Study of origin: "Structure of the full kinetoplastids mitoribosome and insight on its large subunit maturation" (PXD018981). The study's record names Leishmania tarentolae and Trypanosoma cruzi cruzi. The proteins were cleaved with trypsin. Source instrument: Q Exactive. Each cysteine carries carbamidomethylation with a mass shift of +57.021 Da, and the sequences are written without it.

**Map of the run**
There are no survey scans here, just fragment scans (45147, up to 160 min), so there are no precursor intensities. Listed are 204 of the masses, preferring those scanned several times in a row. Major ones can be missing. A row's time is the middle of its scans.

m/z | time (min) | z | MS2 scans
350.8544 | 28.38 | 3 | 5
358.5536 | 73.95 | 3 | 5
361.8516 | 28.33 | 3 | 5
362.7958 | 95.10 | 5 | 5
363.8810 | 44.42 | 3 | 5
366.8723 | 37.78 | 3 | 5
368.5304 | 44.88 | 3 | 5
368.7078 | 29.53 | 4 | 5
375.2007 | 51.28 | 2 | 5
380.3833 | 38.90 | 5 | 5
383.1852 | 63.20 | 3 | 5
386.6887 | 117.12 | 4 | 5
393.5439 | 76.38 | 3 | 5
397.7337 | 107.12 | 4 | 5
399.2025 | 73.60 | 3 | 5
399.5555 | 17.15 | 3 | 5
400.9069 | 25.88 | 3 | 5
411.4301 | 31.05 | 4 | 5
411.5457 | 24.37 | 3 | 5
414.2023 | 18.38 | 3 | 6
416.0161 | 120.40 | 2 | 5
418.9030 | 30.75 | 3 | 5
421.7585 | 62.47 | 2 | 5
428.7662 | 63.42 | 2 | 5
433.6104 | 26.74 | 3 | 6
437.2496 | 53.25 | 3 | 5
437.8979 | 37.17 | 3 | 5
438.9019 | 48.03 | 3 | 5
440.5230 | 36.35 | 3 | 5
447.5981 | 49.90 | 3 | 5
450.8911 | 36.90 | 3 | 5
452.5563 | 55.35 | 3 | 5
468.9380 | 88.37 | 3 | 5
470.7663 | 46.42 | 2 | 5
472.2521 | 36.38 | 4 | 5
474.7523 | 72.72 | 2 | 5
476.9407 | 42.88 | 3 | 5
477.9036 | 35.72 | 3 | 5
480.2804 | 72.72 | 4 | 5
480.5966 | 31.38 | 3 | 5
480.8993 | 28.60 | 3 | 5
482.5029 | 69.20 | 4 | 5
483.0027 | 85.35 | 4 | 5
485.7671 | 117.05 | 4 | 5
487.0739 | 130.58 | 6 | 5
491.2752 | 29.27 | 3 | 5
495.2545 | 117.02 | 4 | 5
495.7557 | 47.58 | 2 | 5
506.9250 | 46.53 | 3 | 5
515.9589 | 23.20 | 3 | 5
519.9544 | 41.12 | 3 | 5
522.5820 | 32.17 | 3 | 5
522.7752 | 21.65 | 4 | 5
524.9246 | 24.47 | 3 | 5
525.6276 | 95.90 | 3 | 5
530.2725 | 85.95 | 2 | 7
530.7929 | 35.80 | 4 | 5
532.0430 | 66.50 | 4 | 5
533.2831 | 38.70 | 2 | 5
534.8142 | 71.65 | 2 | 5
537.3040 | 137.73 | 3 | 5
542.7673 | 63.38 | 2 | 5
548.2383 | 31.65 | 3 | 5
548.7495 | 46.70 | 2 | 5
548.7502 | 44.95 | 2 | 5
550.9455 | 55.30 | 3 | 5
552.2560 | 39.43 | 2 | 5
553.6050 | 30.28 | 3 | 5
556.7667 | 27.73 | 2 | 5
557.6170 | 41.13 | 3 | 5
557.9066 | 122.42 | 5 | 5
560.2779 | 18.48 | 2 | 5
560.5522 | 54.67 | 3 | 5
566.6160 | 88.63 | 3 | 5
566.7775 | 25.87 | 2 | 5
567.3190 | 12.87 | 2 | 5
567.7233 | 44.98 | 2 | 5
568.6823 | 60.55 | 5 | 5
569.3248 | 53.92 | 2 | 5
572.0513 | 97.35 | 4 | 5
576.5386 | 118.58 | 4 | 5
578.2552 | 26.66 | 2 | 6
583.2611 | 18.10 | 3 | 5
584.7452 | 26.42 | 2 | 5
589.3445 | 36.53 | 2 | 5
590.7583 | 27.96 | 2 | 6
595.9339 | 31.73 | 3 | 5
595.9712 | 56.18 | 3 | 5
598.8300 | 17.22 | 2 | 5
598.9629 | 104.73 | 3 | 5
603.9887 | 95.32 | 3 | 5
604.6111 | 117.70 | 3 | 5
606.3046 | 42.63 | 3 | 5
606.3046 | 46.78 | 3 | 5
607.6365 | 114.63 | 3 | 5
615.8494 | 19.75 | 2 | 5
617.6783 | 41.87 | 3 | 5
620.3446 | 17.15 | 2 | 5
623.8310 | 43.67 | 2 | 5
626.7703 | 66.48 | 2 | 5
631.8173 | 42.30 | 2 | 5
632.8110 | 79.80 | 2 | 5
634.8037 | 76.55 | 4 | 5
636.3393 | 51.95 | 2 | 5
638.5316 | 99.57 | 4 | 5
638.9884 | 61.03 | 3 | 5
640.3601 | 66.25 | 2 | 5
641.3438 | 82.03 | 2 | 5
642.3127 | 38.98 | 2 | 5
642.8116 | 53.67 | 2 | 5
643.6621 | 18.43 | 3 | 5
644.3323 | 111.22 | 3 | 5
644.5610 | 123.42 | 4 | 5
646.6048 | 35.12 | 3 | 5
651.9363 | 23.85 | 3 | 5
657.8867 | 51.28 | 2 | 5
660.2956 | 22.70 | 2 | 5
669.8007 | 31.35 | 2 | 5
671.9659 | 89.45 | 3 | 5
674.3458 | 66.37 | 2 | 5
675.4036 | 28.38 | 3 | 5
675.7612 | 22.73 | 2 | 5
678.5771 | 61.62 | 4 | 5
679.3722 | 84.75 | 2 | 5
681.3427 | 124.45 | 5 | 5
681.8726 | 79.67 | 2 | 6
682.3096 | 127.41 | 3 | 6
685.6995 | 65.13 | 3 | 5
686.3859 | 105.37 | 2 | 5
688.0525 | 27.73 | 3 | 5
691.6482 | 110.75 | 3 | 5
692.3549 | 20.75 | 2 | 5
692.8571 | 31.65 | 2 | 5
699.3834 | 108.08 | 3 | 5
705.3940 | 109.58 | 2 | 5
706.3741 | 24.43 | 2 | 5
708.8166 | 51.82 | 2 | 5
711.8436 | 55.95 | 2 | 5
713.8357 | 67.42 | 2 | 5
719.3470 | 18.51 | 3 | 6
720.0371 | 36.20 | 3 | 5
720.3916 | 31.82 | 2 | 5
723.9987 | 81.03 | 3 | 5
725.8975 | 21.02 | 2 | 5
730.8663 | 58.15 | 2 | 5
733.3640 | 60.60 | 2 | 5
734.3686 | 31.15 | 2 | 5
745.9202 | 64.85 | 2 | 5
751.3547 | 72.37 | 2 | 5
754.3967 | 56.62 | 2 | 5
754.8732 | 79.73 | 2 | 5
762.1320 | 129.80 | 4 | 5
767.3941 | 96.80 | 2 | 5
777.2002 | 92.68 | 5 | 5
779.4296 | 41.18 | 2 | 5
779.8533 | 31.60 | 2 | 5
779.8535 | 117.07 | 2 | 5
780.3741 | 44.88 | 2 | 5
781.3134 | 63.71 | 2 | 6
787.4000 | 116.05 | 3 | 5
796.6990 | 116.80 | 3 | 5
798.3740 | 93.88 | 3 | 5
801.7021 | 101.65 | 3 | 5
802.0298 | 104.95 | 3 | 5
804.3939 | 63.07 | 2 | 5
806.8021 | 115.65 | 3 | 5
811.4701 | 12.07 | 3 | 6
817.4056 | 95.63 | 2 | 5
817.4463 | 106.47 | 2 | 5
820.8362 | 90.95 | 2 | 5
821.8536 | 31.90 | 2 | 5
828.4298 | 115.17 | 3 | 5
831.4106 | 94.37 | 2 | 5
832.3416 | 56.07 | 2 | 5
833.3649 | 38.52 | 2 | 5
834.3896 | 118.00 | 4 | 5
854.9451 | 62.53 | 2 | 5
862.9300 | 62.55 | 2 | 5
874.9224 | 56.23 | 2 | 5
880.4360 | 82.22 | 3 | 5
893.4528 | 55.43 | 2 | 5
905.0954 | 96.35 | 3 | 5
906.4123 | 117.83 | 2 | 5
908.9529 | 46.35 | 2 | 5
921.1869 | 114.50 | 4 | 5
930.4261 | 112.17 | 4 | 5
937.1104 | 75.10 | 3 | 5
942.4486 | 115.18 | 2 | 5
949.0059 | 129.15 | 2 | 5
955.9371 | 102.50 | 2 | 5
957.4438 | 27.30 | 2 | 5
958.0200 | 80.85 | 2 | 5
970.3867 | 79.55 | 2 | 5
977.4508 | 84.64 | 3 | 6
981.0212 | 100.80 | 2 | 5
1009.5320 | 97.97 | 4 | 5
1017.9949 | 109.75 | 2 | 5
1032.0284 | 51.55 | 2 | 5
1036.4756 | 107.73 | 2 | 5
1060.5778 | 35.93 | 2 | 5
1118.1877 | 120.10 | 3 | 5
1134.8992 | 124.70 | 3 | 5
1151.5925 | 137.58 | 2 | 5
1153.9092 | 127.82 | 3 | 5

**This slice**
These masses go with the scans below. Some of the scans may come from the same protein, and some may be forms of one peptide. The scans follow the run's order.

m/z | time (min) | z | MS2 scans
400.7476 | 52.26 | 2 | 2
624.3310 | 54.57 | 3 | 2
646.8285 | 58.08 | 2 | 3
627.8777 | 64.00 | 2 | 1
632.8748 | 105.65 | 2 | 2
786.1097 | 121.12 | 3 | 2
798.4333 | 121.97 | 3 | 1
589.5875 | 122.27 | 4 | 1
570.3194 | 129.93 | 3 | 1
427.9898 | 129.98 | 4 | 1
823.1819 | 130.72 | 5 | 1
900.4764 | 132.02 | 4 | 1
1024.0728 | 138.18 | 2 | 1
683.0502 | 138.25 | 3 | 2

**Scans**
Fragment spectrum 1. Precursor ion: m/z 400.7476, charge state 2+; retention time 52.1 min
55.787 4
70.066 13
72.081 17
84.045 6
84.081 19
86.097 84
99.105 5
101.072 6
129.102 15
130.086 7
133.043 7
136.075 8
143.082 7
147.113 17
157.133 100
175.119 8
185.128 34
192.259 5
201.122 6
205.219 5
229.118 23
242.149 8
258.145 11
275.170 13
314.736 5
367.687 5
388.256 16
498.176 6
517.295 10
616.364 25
Rank 1: AIVELQK
Match confidence: almost certain
Protein: Malate dehydrogenase (C3747_335g15, A0A2V2VB61, Trypanosoma cruzi)
Peak identities: 147.113 y1, 275.170 y2, 388.256 y3, 517.295 y4, 616.364 y5, 185.128 b2, 129.102 y1-H2O, 130.086 y1-NH3, 258.145 y2-NH3, 157.133 a2, 201.122 internal VE-CO, 229.118 internal VE, 242.149 internal LQ, 72.081 immonium V, 84.045 immonium E-H2O, 84.081 immonium K-NH3, 86.097 immonium L/I, 101.072 immonium Q

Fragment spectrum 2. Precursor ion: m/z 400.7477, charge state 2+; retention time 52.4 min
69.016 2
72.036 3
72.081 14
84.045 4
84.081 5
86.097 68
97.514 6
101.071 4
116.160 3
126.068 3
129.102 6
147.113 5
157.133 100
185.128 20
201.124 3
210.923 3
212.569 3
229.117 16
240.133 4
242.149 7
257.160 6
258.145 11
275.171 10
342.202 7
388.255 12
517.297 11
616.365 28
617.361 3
The same precursor as scan 1 and at about the same time. Recurring here: scan 1's b2, y1, y2, y3, y4 and y5.
Rank 1: AIVELQK
Match confidence: almost certain
Protein: Malate dehydrogenase (C3747_335g15, A0A2V2VB61, Trypanosoma cruzi)
Peak identities: 147.113 y1, 275.171 y2, 388.255 y3, 517.297 y4, 616.365 y5, 185.128 b2, 129.102 y1-H2O, 257.160 y2-H2O, 258.145 y2-NH3, 157.133 a2, 201.124 internal VE-CO, 229.117 internal VE, 242.149 internal LQ, 342.202 internal IVE, 72.081 immonium V, 84.045 immonium E-H2O, 84.081 immonium K-NH3, 86.097 immonium L/I, 101.071 immonium Q

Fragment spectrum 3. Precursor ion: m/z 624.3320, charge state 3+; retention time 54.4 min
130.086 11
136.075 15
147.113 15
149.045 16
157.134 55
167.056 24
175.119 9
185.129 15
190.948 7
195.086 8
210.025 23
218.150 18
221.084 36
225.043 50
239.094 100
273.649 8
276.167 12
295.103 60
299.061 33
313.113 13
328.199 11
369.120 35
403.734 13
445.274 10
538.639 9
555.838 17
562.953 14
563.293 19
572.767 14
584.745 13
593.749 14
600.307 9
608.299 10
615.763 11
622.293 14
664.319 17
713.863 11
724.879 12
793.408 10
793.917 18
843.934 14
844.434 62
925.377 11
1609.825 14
Rank 1: AITHRVQYGGDEVVQAK
Match confidence: almost certain
Protein: Malate dehydrogenase (C3747_335g15, A0A2V2VB61, Trypanosoma cruzi)
Peak identities: 147.113 y1, 218.150 y2, 445.274 y4, 724.879 y13 2+, 793.408 y14 2+, 843.934 y15 2+, 562.953 y15 3+, 185.129 b2, 403.734 b7 2+, 664.319 b12 2+, 713.863 b13 2+, 130.086 y1-NH3, 328.199 y3-H2O, 157.134 a2, 136.075 immonium Y

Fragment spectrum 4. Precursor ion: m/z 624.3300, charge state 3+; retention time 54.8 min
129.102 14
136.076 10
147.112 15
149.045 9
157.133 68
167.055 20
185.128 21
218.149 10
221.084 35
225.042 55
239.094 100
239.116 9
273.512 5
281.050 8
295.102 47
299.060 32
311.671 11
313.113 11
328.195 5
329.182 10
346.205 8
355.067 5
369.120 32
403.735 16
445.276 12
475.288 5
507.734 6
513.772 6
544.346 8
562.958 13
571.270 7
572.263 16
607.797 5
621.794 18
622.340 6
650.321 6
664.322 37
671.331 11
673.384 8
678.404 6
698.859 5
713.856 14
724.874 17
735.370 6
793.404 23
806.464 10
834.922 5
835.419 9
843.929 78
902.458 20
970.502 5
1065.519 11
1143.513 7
The same precursor as scan 3 and at about the same time. The peaks in common include scan 3's b13 2+, y1, y2, y4, y13 2+, y14 2+, y15 2+ and y15 3+.
Rank 1: AITHRVQYGGDEVVQAK
Match confidence: almost certain
Protein: Malate dehydrogenase (C3747_335g15, A0A2V2VB61, Trypanosoma cruzi)
Peak identities: 147.112 y1, 218.149 y2, 346.205 y3, 445.276 y4, 544.346 y5, 673.384 y6, 902.458 y9, 1065.519 y10, 724.874 y13 2+, 793.404 y14 2+, 843.929 y15 2+, 562.958 y15 3+, 185.128 b2, 678.404 b6, 806.464 b7, 403.735 b7 2+, 513.772 b9 2+, 664.322 b12 2+, 713.856 b13 2+, 129.102 y1-H2O, 329.182 y3-NH3, 328.195 y6-H2O 2+, 834.922 y15-H2O 2+, 835.419 y15-NH3 2+, 157.133 a2, 136.076 immonium Y

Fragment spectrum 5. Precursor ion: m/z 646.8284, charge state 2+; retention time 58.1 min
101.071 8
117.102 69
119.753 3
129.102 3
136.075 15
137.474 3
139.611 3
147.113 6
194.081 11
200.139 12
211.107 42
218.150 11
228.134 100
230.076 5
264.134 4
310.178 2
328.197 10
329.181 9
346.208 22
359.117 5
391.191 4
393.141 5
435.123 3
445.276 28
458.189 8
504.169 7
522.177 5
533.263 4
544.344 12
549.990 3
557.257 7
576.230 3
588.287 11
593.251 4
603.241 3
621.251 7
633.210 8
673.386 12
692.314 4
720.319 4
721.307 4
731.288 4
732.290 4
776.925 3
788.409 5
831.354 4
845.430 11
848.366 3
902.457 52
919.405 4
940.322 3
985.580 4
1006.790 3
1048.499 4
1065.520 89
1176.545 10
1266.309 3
Relative to scan 4, this peptide measures about 578.33 Da lighter. Shared peaks include that scan's y1, y2, y3, y4, y5, y6, y9 and y10. Moved by the same mass: that scan's b7 to 228.134 (b2 here).
Rank 1: VQYGGDEVVQAK
Match confidence: almost certain
Protein: Malate dehydrogenase (C3747_335g15, A0A2V2VB61, Trypanosoma cruzi)
Peak identities: 147.113 y1, 218.150 y2, 346.208 y3, 445.276 y4, 544.344 y5, 673.386 y6, 788.409 y7, 845.430 y8, 902.457 y9, 1065.520 y10, 533.263 y10 2+, 228.134 b2, 129.102 y1-H2O, 328.197 y3-H2O, 329.181 y3-NH3, 1048.499 y10-NH3, 1176.545 y11-NH3, 588.287 y11-H2O 2+, 211.107 b2-NH3, 603.241 b6-NH3, 831.354 b8-NH3, 200.139 a2, 230.076 internal GGD, 359.117 internal GGDE, 393.141 internal YGGD, 101.071 immonium Q, 136.075 immonium Y

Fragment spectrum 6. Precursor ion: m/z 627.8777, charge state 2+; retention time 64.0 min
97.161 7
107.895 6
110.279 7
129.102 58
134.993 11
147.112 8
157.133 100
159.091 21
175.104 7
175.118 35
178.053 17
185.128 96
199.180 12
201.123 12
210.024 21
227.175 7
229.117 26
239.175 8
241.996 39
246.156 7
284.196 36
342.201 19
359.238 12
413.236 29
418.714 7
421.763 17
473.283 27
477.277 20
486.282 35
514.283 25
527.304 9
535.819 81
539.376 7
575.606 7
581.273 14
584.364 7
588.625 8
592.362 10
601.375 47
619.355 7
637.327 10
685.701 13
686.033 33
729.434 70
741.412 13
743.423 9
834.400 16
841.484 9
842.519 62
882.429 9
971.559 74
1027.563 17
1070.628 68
Against scan 2, this peptide measures about 454.26 Da heavier. Shared peaks include scan 2's b2. Moved by the same mass: scan 2's y1 to 601.375 (y5 here), y2 to 729.434 (y6 here), y3 to 842.519 (y7 here), y4 to 971.559 (y8 here), y5 to 1070.628 (y9 here).
Rank 1: AIVELQKNIAR
Match confidence: almost certain
Protein: Malate dehydrogenase (C3747_335g15, A0A2V2VB61, Trypanosoma cruzi)
Peak identities: 175.118 y1, 246.156 y2, 359.238 y3, 473.283 y4, 601.375 y5, 729.434 y6, 842.519 y7, 421.763 y7 2+, 971.559 y8, 486.282 y8 2+, 1070.628 y9, 535.819 y9 2+, 592.362 y10 2+, 185.128 b2, 284.196 b3, 413.236 b4, 477.277 y8-H2O 2+, 527.304 y9-NH3 2+, 157.133 a2, 201.123 internal VE-CO, 229.117 internal VE, 342.201 internal IVE

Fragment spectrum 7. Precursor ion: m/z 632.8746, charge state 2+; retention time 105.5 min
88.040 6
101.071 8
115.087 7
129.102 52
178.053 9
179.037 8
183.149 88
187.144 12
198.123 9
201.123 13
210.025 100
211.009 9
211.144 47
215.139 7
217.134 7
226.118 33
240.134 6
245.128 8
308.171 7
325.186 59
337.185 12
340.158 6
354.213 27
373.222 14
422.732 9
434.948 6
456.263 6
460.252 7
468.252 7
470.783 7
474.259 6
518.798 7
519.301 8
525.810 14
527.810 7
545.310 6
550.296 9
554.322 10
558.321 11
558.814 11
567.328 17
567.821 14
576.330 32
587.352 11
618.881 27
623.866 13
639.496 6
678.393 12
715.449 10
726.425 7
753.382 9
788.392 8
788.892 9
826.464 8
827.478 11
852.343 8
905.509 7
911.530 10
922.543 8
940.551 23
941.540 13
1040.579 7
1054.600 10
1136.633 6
Rank 1: unidentified

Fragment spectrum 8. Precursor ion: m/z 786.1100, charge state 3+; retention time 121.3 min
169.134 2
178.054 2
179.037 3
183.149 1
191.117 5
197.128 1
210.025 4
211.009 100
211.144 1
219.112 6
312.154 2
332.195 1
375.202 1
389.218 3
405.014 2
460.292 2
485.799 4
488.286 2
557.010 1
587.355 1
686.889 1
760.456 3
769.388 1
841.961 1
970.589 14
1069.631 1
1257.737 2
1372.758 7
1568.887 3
Rank 1: AFIGVVSNPVN(+0.98)STVPIAAETLKK
Match confidence: almost certain
Protein: Malate dehydrogenase (C3747_335g15, A0A2V2VB61, Trypanosoma cruzi)
Peak identities: 760.456 y7, 970.589 y9, 485.799 y9 2+, 1257.737 y12, 1372.758 y13, 686.889 y13 2+, 1568.887 y15, 841.961 y16 2+, 219.112 b2, 332.195 b3, 389.218 b4, 488.286 b5, 587.355 b6, 191.117 a2, 460.292 a5, 312.154 internal PVN(+0.98)

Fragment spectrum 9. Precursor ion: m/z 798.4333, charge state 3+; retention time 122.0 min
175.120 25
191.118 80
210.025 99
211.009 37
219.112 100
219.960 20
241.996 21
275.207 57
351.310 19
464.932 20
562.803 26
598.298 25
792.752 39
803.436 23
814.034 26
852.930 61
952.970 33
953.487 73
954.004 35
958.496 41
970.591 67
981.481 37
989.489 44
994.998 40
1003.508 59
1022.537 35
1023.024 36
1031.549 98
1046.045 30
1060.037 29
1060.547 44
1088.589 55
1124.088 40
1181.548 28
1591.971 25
Rank 1: AFIGVVSNPVNSTVPIAAETLKK + a potassium ion in place of a proton (+37.956 Da) (site open)
Match confidence: about even
Protein: Malate dehydrogenase (C3747_335g15, A0A2V2VB61, Trypanosoma cruzi), if the peptide is right
Peak identities: 275.207 y2, 803.436 y15 2+, 1031.549 y20 2+, 219.112 b2, 1124.088 b22 2+, 1022.537 y20-H2O 2+, 191.118 a2, 792.752 precursor-NH3 3+

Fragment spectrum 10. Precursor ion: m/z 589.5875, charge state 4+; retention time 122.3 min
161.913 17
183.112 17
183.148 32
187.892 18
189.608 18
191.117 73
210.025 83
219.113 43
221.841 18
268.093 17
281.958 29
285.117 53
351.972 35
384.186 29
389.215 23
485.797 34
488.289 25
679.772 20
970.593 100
Relative to scan 8, the neutral mass is about 0.99 Da lighter. Recurring here: scan 8's b2, b4, b5, y9 and y9 2+.
Rank 1: AFIGVVSNPVNSTVPIAAETLKK
Match confidence: about even
Protein: Malate dehydrogenase (C3747_335g15, A0A2V2VB61, Trypanosoma cruzi), if the peptide is right
Peak identities: 970.593 y9, 485.797 y9 2+, 219.113 b2, 389.215 b4, 488.289 b5, 191.117 a2

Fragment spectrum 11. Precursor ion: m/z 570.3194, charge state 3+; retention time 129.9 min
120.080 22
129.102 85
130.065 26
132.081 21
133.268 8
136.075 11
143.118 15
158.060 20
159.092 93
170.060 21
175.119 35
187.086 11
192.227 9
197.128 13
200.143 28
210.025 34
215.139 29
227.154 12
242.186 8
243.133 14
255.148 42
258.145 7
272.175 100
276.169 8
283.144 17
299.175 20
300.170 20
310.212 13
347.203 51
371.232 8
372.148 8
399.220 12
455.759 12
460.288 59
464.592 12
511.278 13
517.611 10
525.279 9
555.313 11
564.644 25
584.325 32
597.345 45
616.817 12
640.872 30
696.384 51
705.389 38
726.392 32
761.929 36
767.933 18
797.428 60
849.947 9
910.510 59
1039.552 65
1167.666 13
Rank 1: WLELKELAEHLATR
Match confidence: almost certain
Protein: S-adenosyl-methyltransferase mraW-like protein (ECC02_005397, A0A7J6Y5J8, Trypanosoma cruzi)
Peak identities: 175.119 y1, 276.169 y2, 347.203 y3, 460.288 y4, 597.345 y5, 299.175 y5 2+, 726.392 y6, 797.428 y7, 399.220 y7 2+, 910.510 y8, 455.759 y8 2+, 1039.552 y9, 584.325 y10 2+, 640.872 y11 2+, 705.389 y12 2+, 761.929 y13 2+, 300.170 b2, 511.278 y9-H2O 2+, 696.384 y12-H2O 2+, 616.817 b10-NH3 2+, 272.175 a2, 564.644 precursor-NH3 3+, 215.139 internal LE-CO, 242.186 internal LK, 243.133 internal LE, 258.145 internal KE, 159.092 immonium W

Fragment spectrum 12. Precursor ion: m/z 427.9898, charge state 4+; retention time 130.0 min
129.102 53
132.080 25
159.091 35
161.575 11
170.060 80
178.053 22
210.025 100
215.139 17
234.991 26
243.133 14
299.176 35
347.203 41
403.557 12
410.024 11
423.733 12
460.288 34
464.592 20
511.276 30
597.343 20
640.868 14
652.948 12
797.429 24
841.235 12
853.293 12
Same neutral mass as scan 11, at another charge and at about the same time. The peaks in common include that scan's y3, y4, y5, y5 2+, y7 and y11 2+.
Rank 1: WLELKELAEHLATR
Match confidence: highly likely
Protein: S-adenosyl-methyltransferase mraW-like protein (ECC02_005397, A0A7J6Y5J8, Trypanosoma cruzi)
Peak identities: 347.203 y3, 460.288 y4, 597.343 y5, 299.176 y5 2+, 797.429 y7, 640.868 y11 2+, 511.276 y9-H2O 2+, 423.733 precursor-NH3 4+, 159.091 immonium W

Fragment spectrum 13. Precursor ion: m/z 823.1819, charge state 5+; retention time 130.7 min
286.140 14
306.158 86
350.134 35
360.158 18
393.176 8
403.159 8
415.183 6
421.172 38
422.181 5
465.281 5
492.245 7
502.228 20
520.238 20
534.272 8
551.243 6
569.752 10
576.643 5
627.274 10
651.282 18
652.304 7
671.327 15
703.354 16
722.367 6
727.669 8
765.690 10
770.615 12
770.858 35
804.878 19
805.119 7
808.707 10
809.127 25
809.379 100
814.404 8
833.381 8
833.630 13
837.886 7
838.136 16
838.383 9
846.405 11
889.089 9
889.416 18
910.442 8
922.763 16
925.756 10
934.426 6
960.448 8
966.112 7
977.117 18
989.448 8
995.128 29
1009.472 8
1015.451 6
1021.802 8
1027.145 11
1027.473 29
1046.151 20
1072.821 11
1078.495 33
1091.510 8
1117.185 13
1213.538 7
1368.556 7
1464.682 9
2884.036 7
Rank 1: SFDAVMIDPGPSETQLENPERGFLLDDENSHHLDMR
Match confidence: almost certain
Protein: S-adenosyl-methyltransferase mraW-like protein (ECC02_005397, A0A7J6Y5J8, Trypanosoma cruzi)
Peak identities: 306.158 y2, 534.272 y4, 671.327 y5, 1009.472 y8, 569.752 y9 2+, 627.274 y10 2+, 1368.556 y11, 652.304 y16 3+, 727.669 y18 3+, 765.690 y19 3+, 808.707 y20 3+, 846.405 y21 3+, 889.089 y22 3+, 922.763 y23 3+, 1027.145 y26 3+, 1046.151 y27 3+, 1078.495 y28 3+, 350.134 b3, 421.172 b4, 520.238 b5, 651.282 b6, 403.159 b4-H2O, 502.228 b5-H2O, 1015.451 b10-H2O, 393.176 a4, 492.245 a5, 286.140 internal DAV, 360.158 internal MID, 415.183 internal PSET, 889.416 y22 3+ iso1, 1027.473 y26 3+ iso1

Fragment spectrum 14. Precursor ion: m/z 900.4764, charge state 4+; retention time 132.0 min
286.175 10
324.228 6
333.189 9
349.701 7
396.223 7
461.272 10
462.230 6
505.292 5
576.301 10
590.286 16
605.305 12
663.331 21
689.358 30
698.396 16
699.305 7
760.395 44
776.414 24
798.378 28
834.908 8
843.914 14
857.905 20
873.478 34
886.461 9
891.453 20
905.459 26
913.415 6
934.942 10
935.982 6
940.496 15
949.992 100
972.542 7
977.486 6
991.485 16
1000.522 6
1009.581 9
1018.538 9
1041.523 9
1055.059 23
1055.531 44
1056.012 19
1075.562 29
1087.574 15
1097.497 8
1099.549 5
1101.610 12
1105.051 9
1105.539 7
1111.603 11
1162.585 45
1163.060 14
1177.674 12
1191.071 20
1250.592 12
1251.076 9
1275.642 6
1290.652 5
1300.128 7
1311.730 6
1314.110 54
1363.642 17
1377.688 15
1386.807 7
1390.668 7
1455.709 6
Rank 1: SPYDVHVPVVGGHSGPTIVPLLSQSGLELSDSQVK
Match confidence: highly likely
Protein: Malate dehydrogenase (C3747_335g15, A0A2V2VB61, Trypanosoma cruzi)
Peak identities: 461.272 y4, 576.301 y5, 663.331 y6, 776.414 y7, 905.459 y8, 1018.538 y9, 1075.562 y10, 1162.585 y11, 1290.652 y12, 1377.688 y13, 699.305 b6, 798.378 b7, 843.914 b17 2+, 949.992 b19 2+, 1055.059 b21 2+, 1111.603 b22 2+, 1000.522 y9-H2O, 834.908 b17-H2O 2+, 891.453 b18-H2O 2+, 324.228 internal PLL
Likely also present: AAYQPEMYRRGDYIPGLQVDGMDVLAVQEGTR (4+), giving 333.189 y3, 462.230 y4, 590.286 y5, 689.358 y6, 760.395 y7, 873.478 y8, 972.542 y9, 1087.574 y10, 1275.642 y12, 1390.668 y13

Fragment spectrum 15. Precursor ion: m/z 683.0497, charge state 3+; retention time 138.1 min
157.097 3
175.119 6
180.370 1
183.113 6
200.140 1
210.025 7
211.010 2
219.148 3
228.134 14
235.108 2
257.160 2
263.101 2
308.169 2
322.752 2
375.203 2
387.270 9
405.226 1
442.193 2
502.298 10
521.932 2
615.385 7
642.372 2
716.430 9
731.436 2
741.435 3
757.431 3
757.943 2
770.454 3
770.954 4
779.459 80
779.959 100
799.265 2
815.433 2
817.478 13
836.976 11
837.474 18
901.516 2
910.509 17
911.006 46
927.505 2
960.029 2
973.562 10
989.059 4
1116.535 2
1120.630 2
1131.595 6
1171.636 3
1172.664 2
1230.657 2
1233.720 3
Rank 1: AGVFDPARLFGVTTLDLVR
Match confidence: almost certain
Protein: Malate dehydrogenase (C3747_335g15, A0A2V2VB61, Trypanosoma cruzi)
Peak identities: 175.119 y1, 387.270 y3, 502.298 y4, 615.385 y5, 716.430 y6, 817.478 y7, 973.562 y9, 1120.630 y10, 1233.720 y11, 779.459 y14 2+, 836.976 y15 2+, 910.509 y16 2+, 228.134 b3, 375.203 b4, 927.505 b9, 1131.595 b11, 1230.657 b12, 257.160 y2-NH3, 770.454 y14-H2O 2+, 770.954 y14-NH3 2+, 200.140 a3, 157.097 internal GV, 235.108 internal FD-CO, 263.101 internal FD, 642.372 internal PARLFG, 779.959 y14 2+ iso1, 837.474 y15 2+ iso1

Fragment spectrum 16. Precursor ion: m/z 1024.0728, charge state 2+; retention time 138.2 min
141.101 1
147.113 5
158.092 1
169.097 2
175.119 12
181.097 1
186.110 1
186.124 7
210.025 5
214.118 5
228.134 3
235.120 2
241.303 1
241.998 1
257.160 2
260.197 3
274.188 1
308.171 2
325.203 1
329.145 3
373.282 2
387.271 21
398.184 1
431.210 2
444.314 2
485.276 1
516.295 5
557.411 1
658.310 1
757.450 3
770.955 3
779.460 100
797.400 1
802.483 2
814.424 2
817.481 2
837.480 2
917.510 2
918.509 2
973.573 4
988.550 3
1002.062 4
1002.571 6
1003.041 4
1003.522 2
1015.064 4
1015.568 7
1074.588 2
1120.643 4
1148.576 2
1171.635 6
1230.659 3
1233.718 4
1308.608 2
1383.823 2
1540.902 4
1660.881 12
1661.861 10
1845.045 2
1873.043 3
Same neutral mass as scan 15, at another charge and at about the same time. The peaks in common include scan 15's b12, y1, y3, y7, y9, y10, y11 and y14 2+.
Rank 1: AGVFDPARLFGVTTLDLVR
Match confidence: almost certain
Protein: Malate dehydrogenase (C3747_335g15, A0A2V2VB61, Trypanosoma cruzi)
Peak identities: 175.119 y1, 274.188 y2, 387.271 y3, 817.481 y7, 973.573 y9, 1120.643 y10, 1233.718 y11, 779.460 y14 2+, 988.550 y18 2+, 228.134 b3, 658.310 b7, 814.424 b8, 1074.588 b10, 1230.659 b12, 1660.881 b16, 1873.043 b18, 158.092 y1-NH3, 257.160 y2-NH3, 485.276 y4-NH3, 1540.902 y14-NH3, 770.955 y14-NH3 2+, 797.400 b8-NH3, 1015.064 precursor-H2O 2+, 1015.568 precursor-NH3 2+, 141.101 internal PA-CO, 169.097 internal PA

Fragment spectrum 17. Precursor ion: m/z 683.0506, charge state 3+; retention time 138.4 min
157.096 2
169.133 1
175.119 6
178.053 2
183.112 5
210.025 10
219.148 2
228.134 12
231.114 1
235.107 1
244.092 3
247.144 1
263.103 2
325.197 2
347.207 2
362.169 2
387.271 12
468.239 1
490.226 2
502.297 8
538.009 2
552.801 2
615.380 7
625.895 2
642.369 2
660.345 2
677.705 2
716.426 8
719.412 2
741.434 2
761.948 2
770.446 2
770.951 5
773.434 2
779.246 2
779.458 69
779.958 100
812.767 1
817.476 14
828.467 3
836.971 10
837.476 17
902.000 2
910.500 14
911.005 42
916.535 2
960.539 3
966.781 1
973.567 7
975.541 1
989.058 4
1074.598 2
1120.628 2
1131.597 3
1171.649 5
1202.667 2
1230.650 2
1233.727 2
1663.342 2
Same neutral mass as scan 16, at another charge and at about the same time. Recurring here: that scan's b12, y1, y3, y7, y9, y10, y11 and y14 2+.
Rank 1: AGVFDPARLFGVTTLDLVR
Match confidence: almost certain
Protein: Malate dehydrogenase (C3747_335g15, A0A2V2VB61, Trypanosoma cruzi)
Peak identities: 175.119 y1, 387.271 y3, 502.297 y4, 615.380 y5, 716.426 y6, 817.476 y7, 916.535 y8, 973.567 y9, 1120.628 y10, 1233.727 y11, 779.458 y14 2+, 836.971 y15 2+, 910.500 y16 2+, 228.134 b3, 490.226 b5, 1131.597 b11, 1230.650 b12, 773.434 b15 2+, 770.446 y14-H2O 2+, 770.951 y14-NH3 2+, 828.467 y15-NH3 2+, 902.000 y16-NH3 2+, 1202.667 a12, 157.096 internal GV, 219.148 internal VF-CO, 235.107 internal FD-CO, 247.144 internal VF, 263.103 internal FD, 325.197 internal PAR, 362.169 internal VFD, 642.369 internal PARLFG, 779.958 y14 2+ iso1, 837.476 y15 2+ iso1

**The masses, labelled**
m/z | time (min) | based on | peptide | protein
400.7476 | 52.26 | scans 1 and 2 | AIVELQK | Malate dehydrogenase (A0A2V2VB61)
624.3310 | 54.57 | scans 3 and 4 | AITHRVQYGGDEVVQAK | Malate dehydrogenase (A0A2V2VB61)
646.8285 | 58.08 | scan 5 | VQYGGDEVVQAK | Malate dehydrogenase (A0A2V2VB61)
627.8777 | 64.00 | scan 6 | AIVELQKNIAR | Malate dehydrogenase (A0A2V2VB61)
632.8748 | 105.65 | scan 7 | unassigned | -
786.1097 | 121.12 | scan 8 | AFIGVVSNPVN(+0.98)STVPIAAETLKK | Malate dehydrogenase (A0A2V2VB61)
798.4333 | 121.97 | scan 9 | AFIGVVSNPVNSTVPIAAETLKK with a potassium ion in place of a proton (+37.956 Da); the site is not settled (only a guess) | Malate dehydrogenase (A0A2V2VB61), if the peptide is right
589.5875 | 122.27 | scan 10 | AFIGVVSNPVNSTVPIAAETLKK (uncertain) | Malate dehydrogenase (A0A2V2VB61), if the peptide is right
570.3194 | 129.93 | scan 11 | WLELKELAEHLATR | S-adenosyl-methyltransferase mraW-like protein (A0A7J6Y5J8)
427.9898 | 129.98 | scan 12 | WLELKELAEHLATR | S-adenosyl-methyltransferase mraW-like protein (A0A7J6Y5J8)
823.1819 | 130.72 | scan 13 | SFDAVMIDPGPSETQLENPERGFLLDDENSHHLDMR | S-adenosyl-methyltransferase mraW-like protein (A0A7J6Y5J8)
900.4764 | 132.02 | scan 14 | SPYDVHVPVVGGHSGPTIVPLLSQSGLELSDSQVK | Malate dehydrogenase (A0A2V2VB61)
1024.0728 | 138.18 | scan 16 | AGVFDPARLFGVTTLDLVR | Malate dehydrogenase (A0A2V2VB61)
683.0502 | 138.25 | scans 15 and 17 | AGVFDPARLFGVTTLDLVR | Malate dehydrogenase (A0A2V2VB61)

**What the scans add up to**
- Scans 1, 2, 3, 4, 5, 6, 8, 14, 15, 16 and 17: 7 peptides of Malate dehydrogenase (C3747_335g15, A0A2V2VB61, Trypanosoma cruzi). These scans cover residues 119-160, 172-223 and 301-311 of its 318 residues. Scans 9 and 10 may belong here too.
- Scans 11, 12 and 13: 2 peptides of S-adenosyl-methyltransferase mraW-like protein (ECC02_005397, A0A7J6Y5J8, Trypanosoma cruzi). These scans cover residues 89-102 and 240-275 of its 517 residues.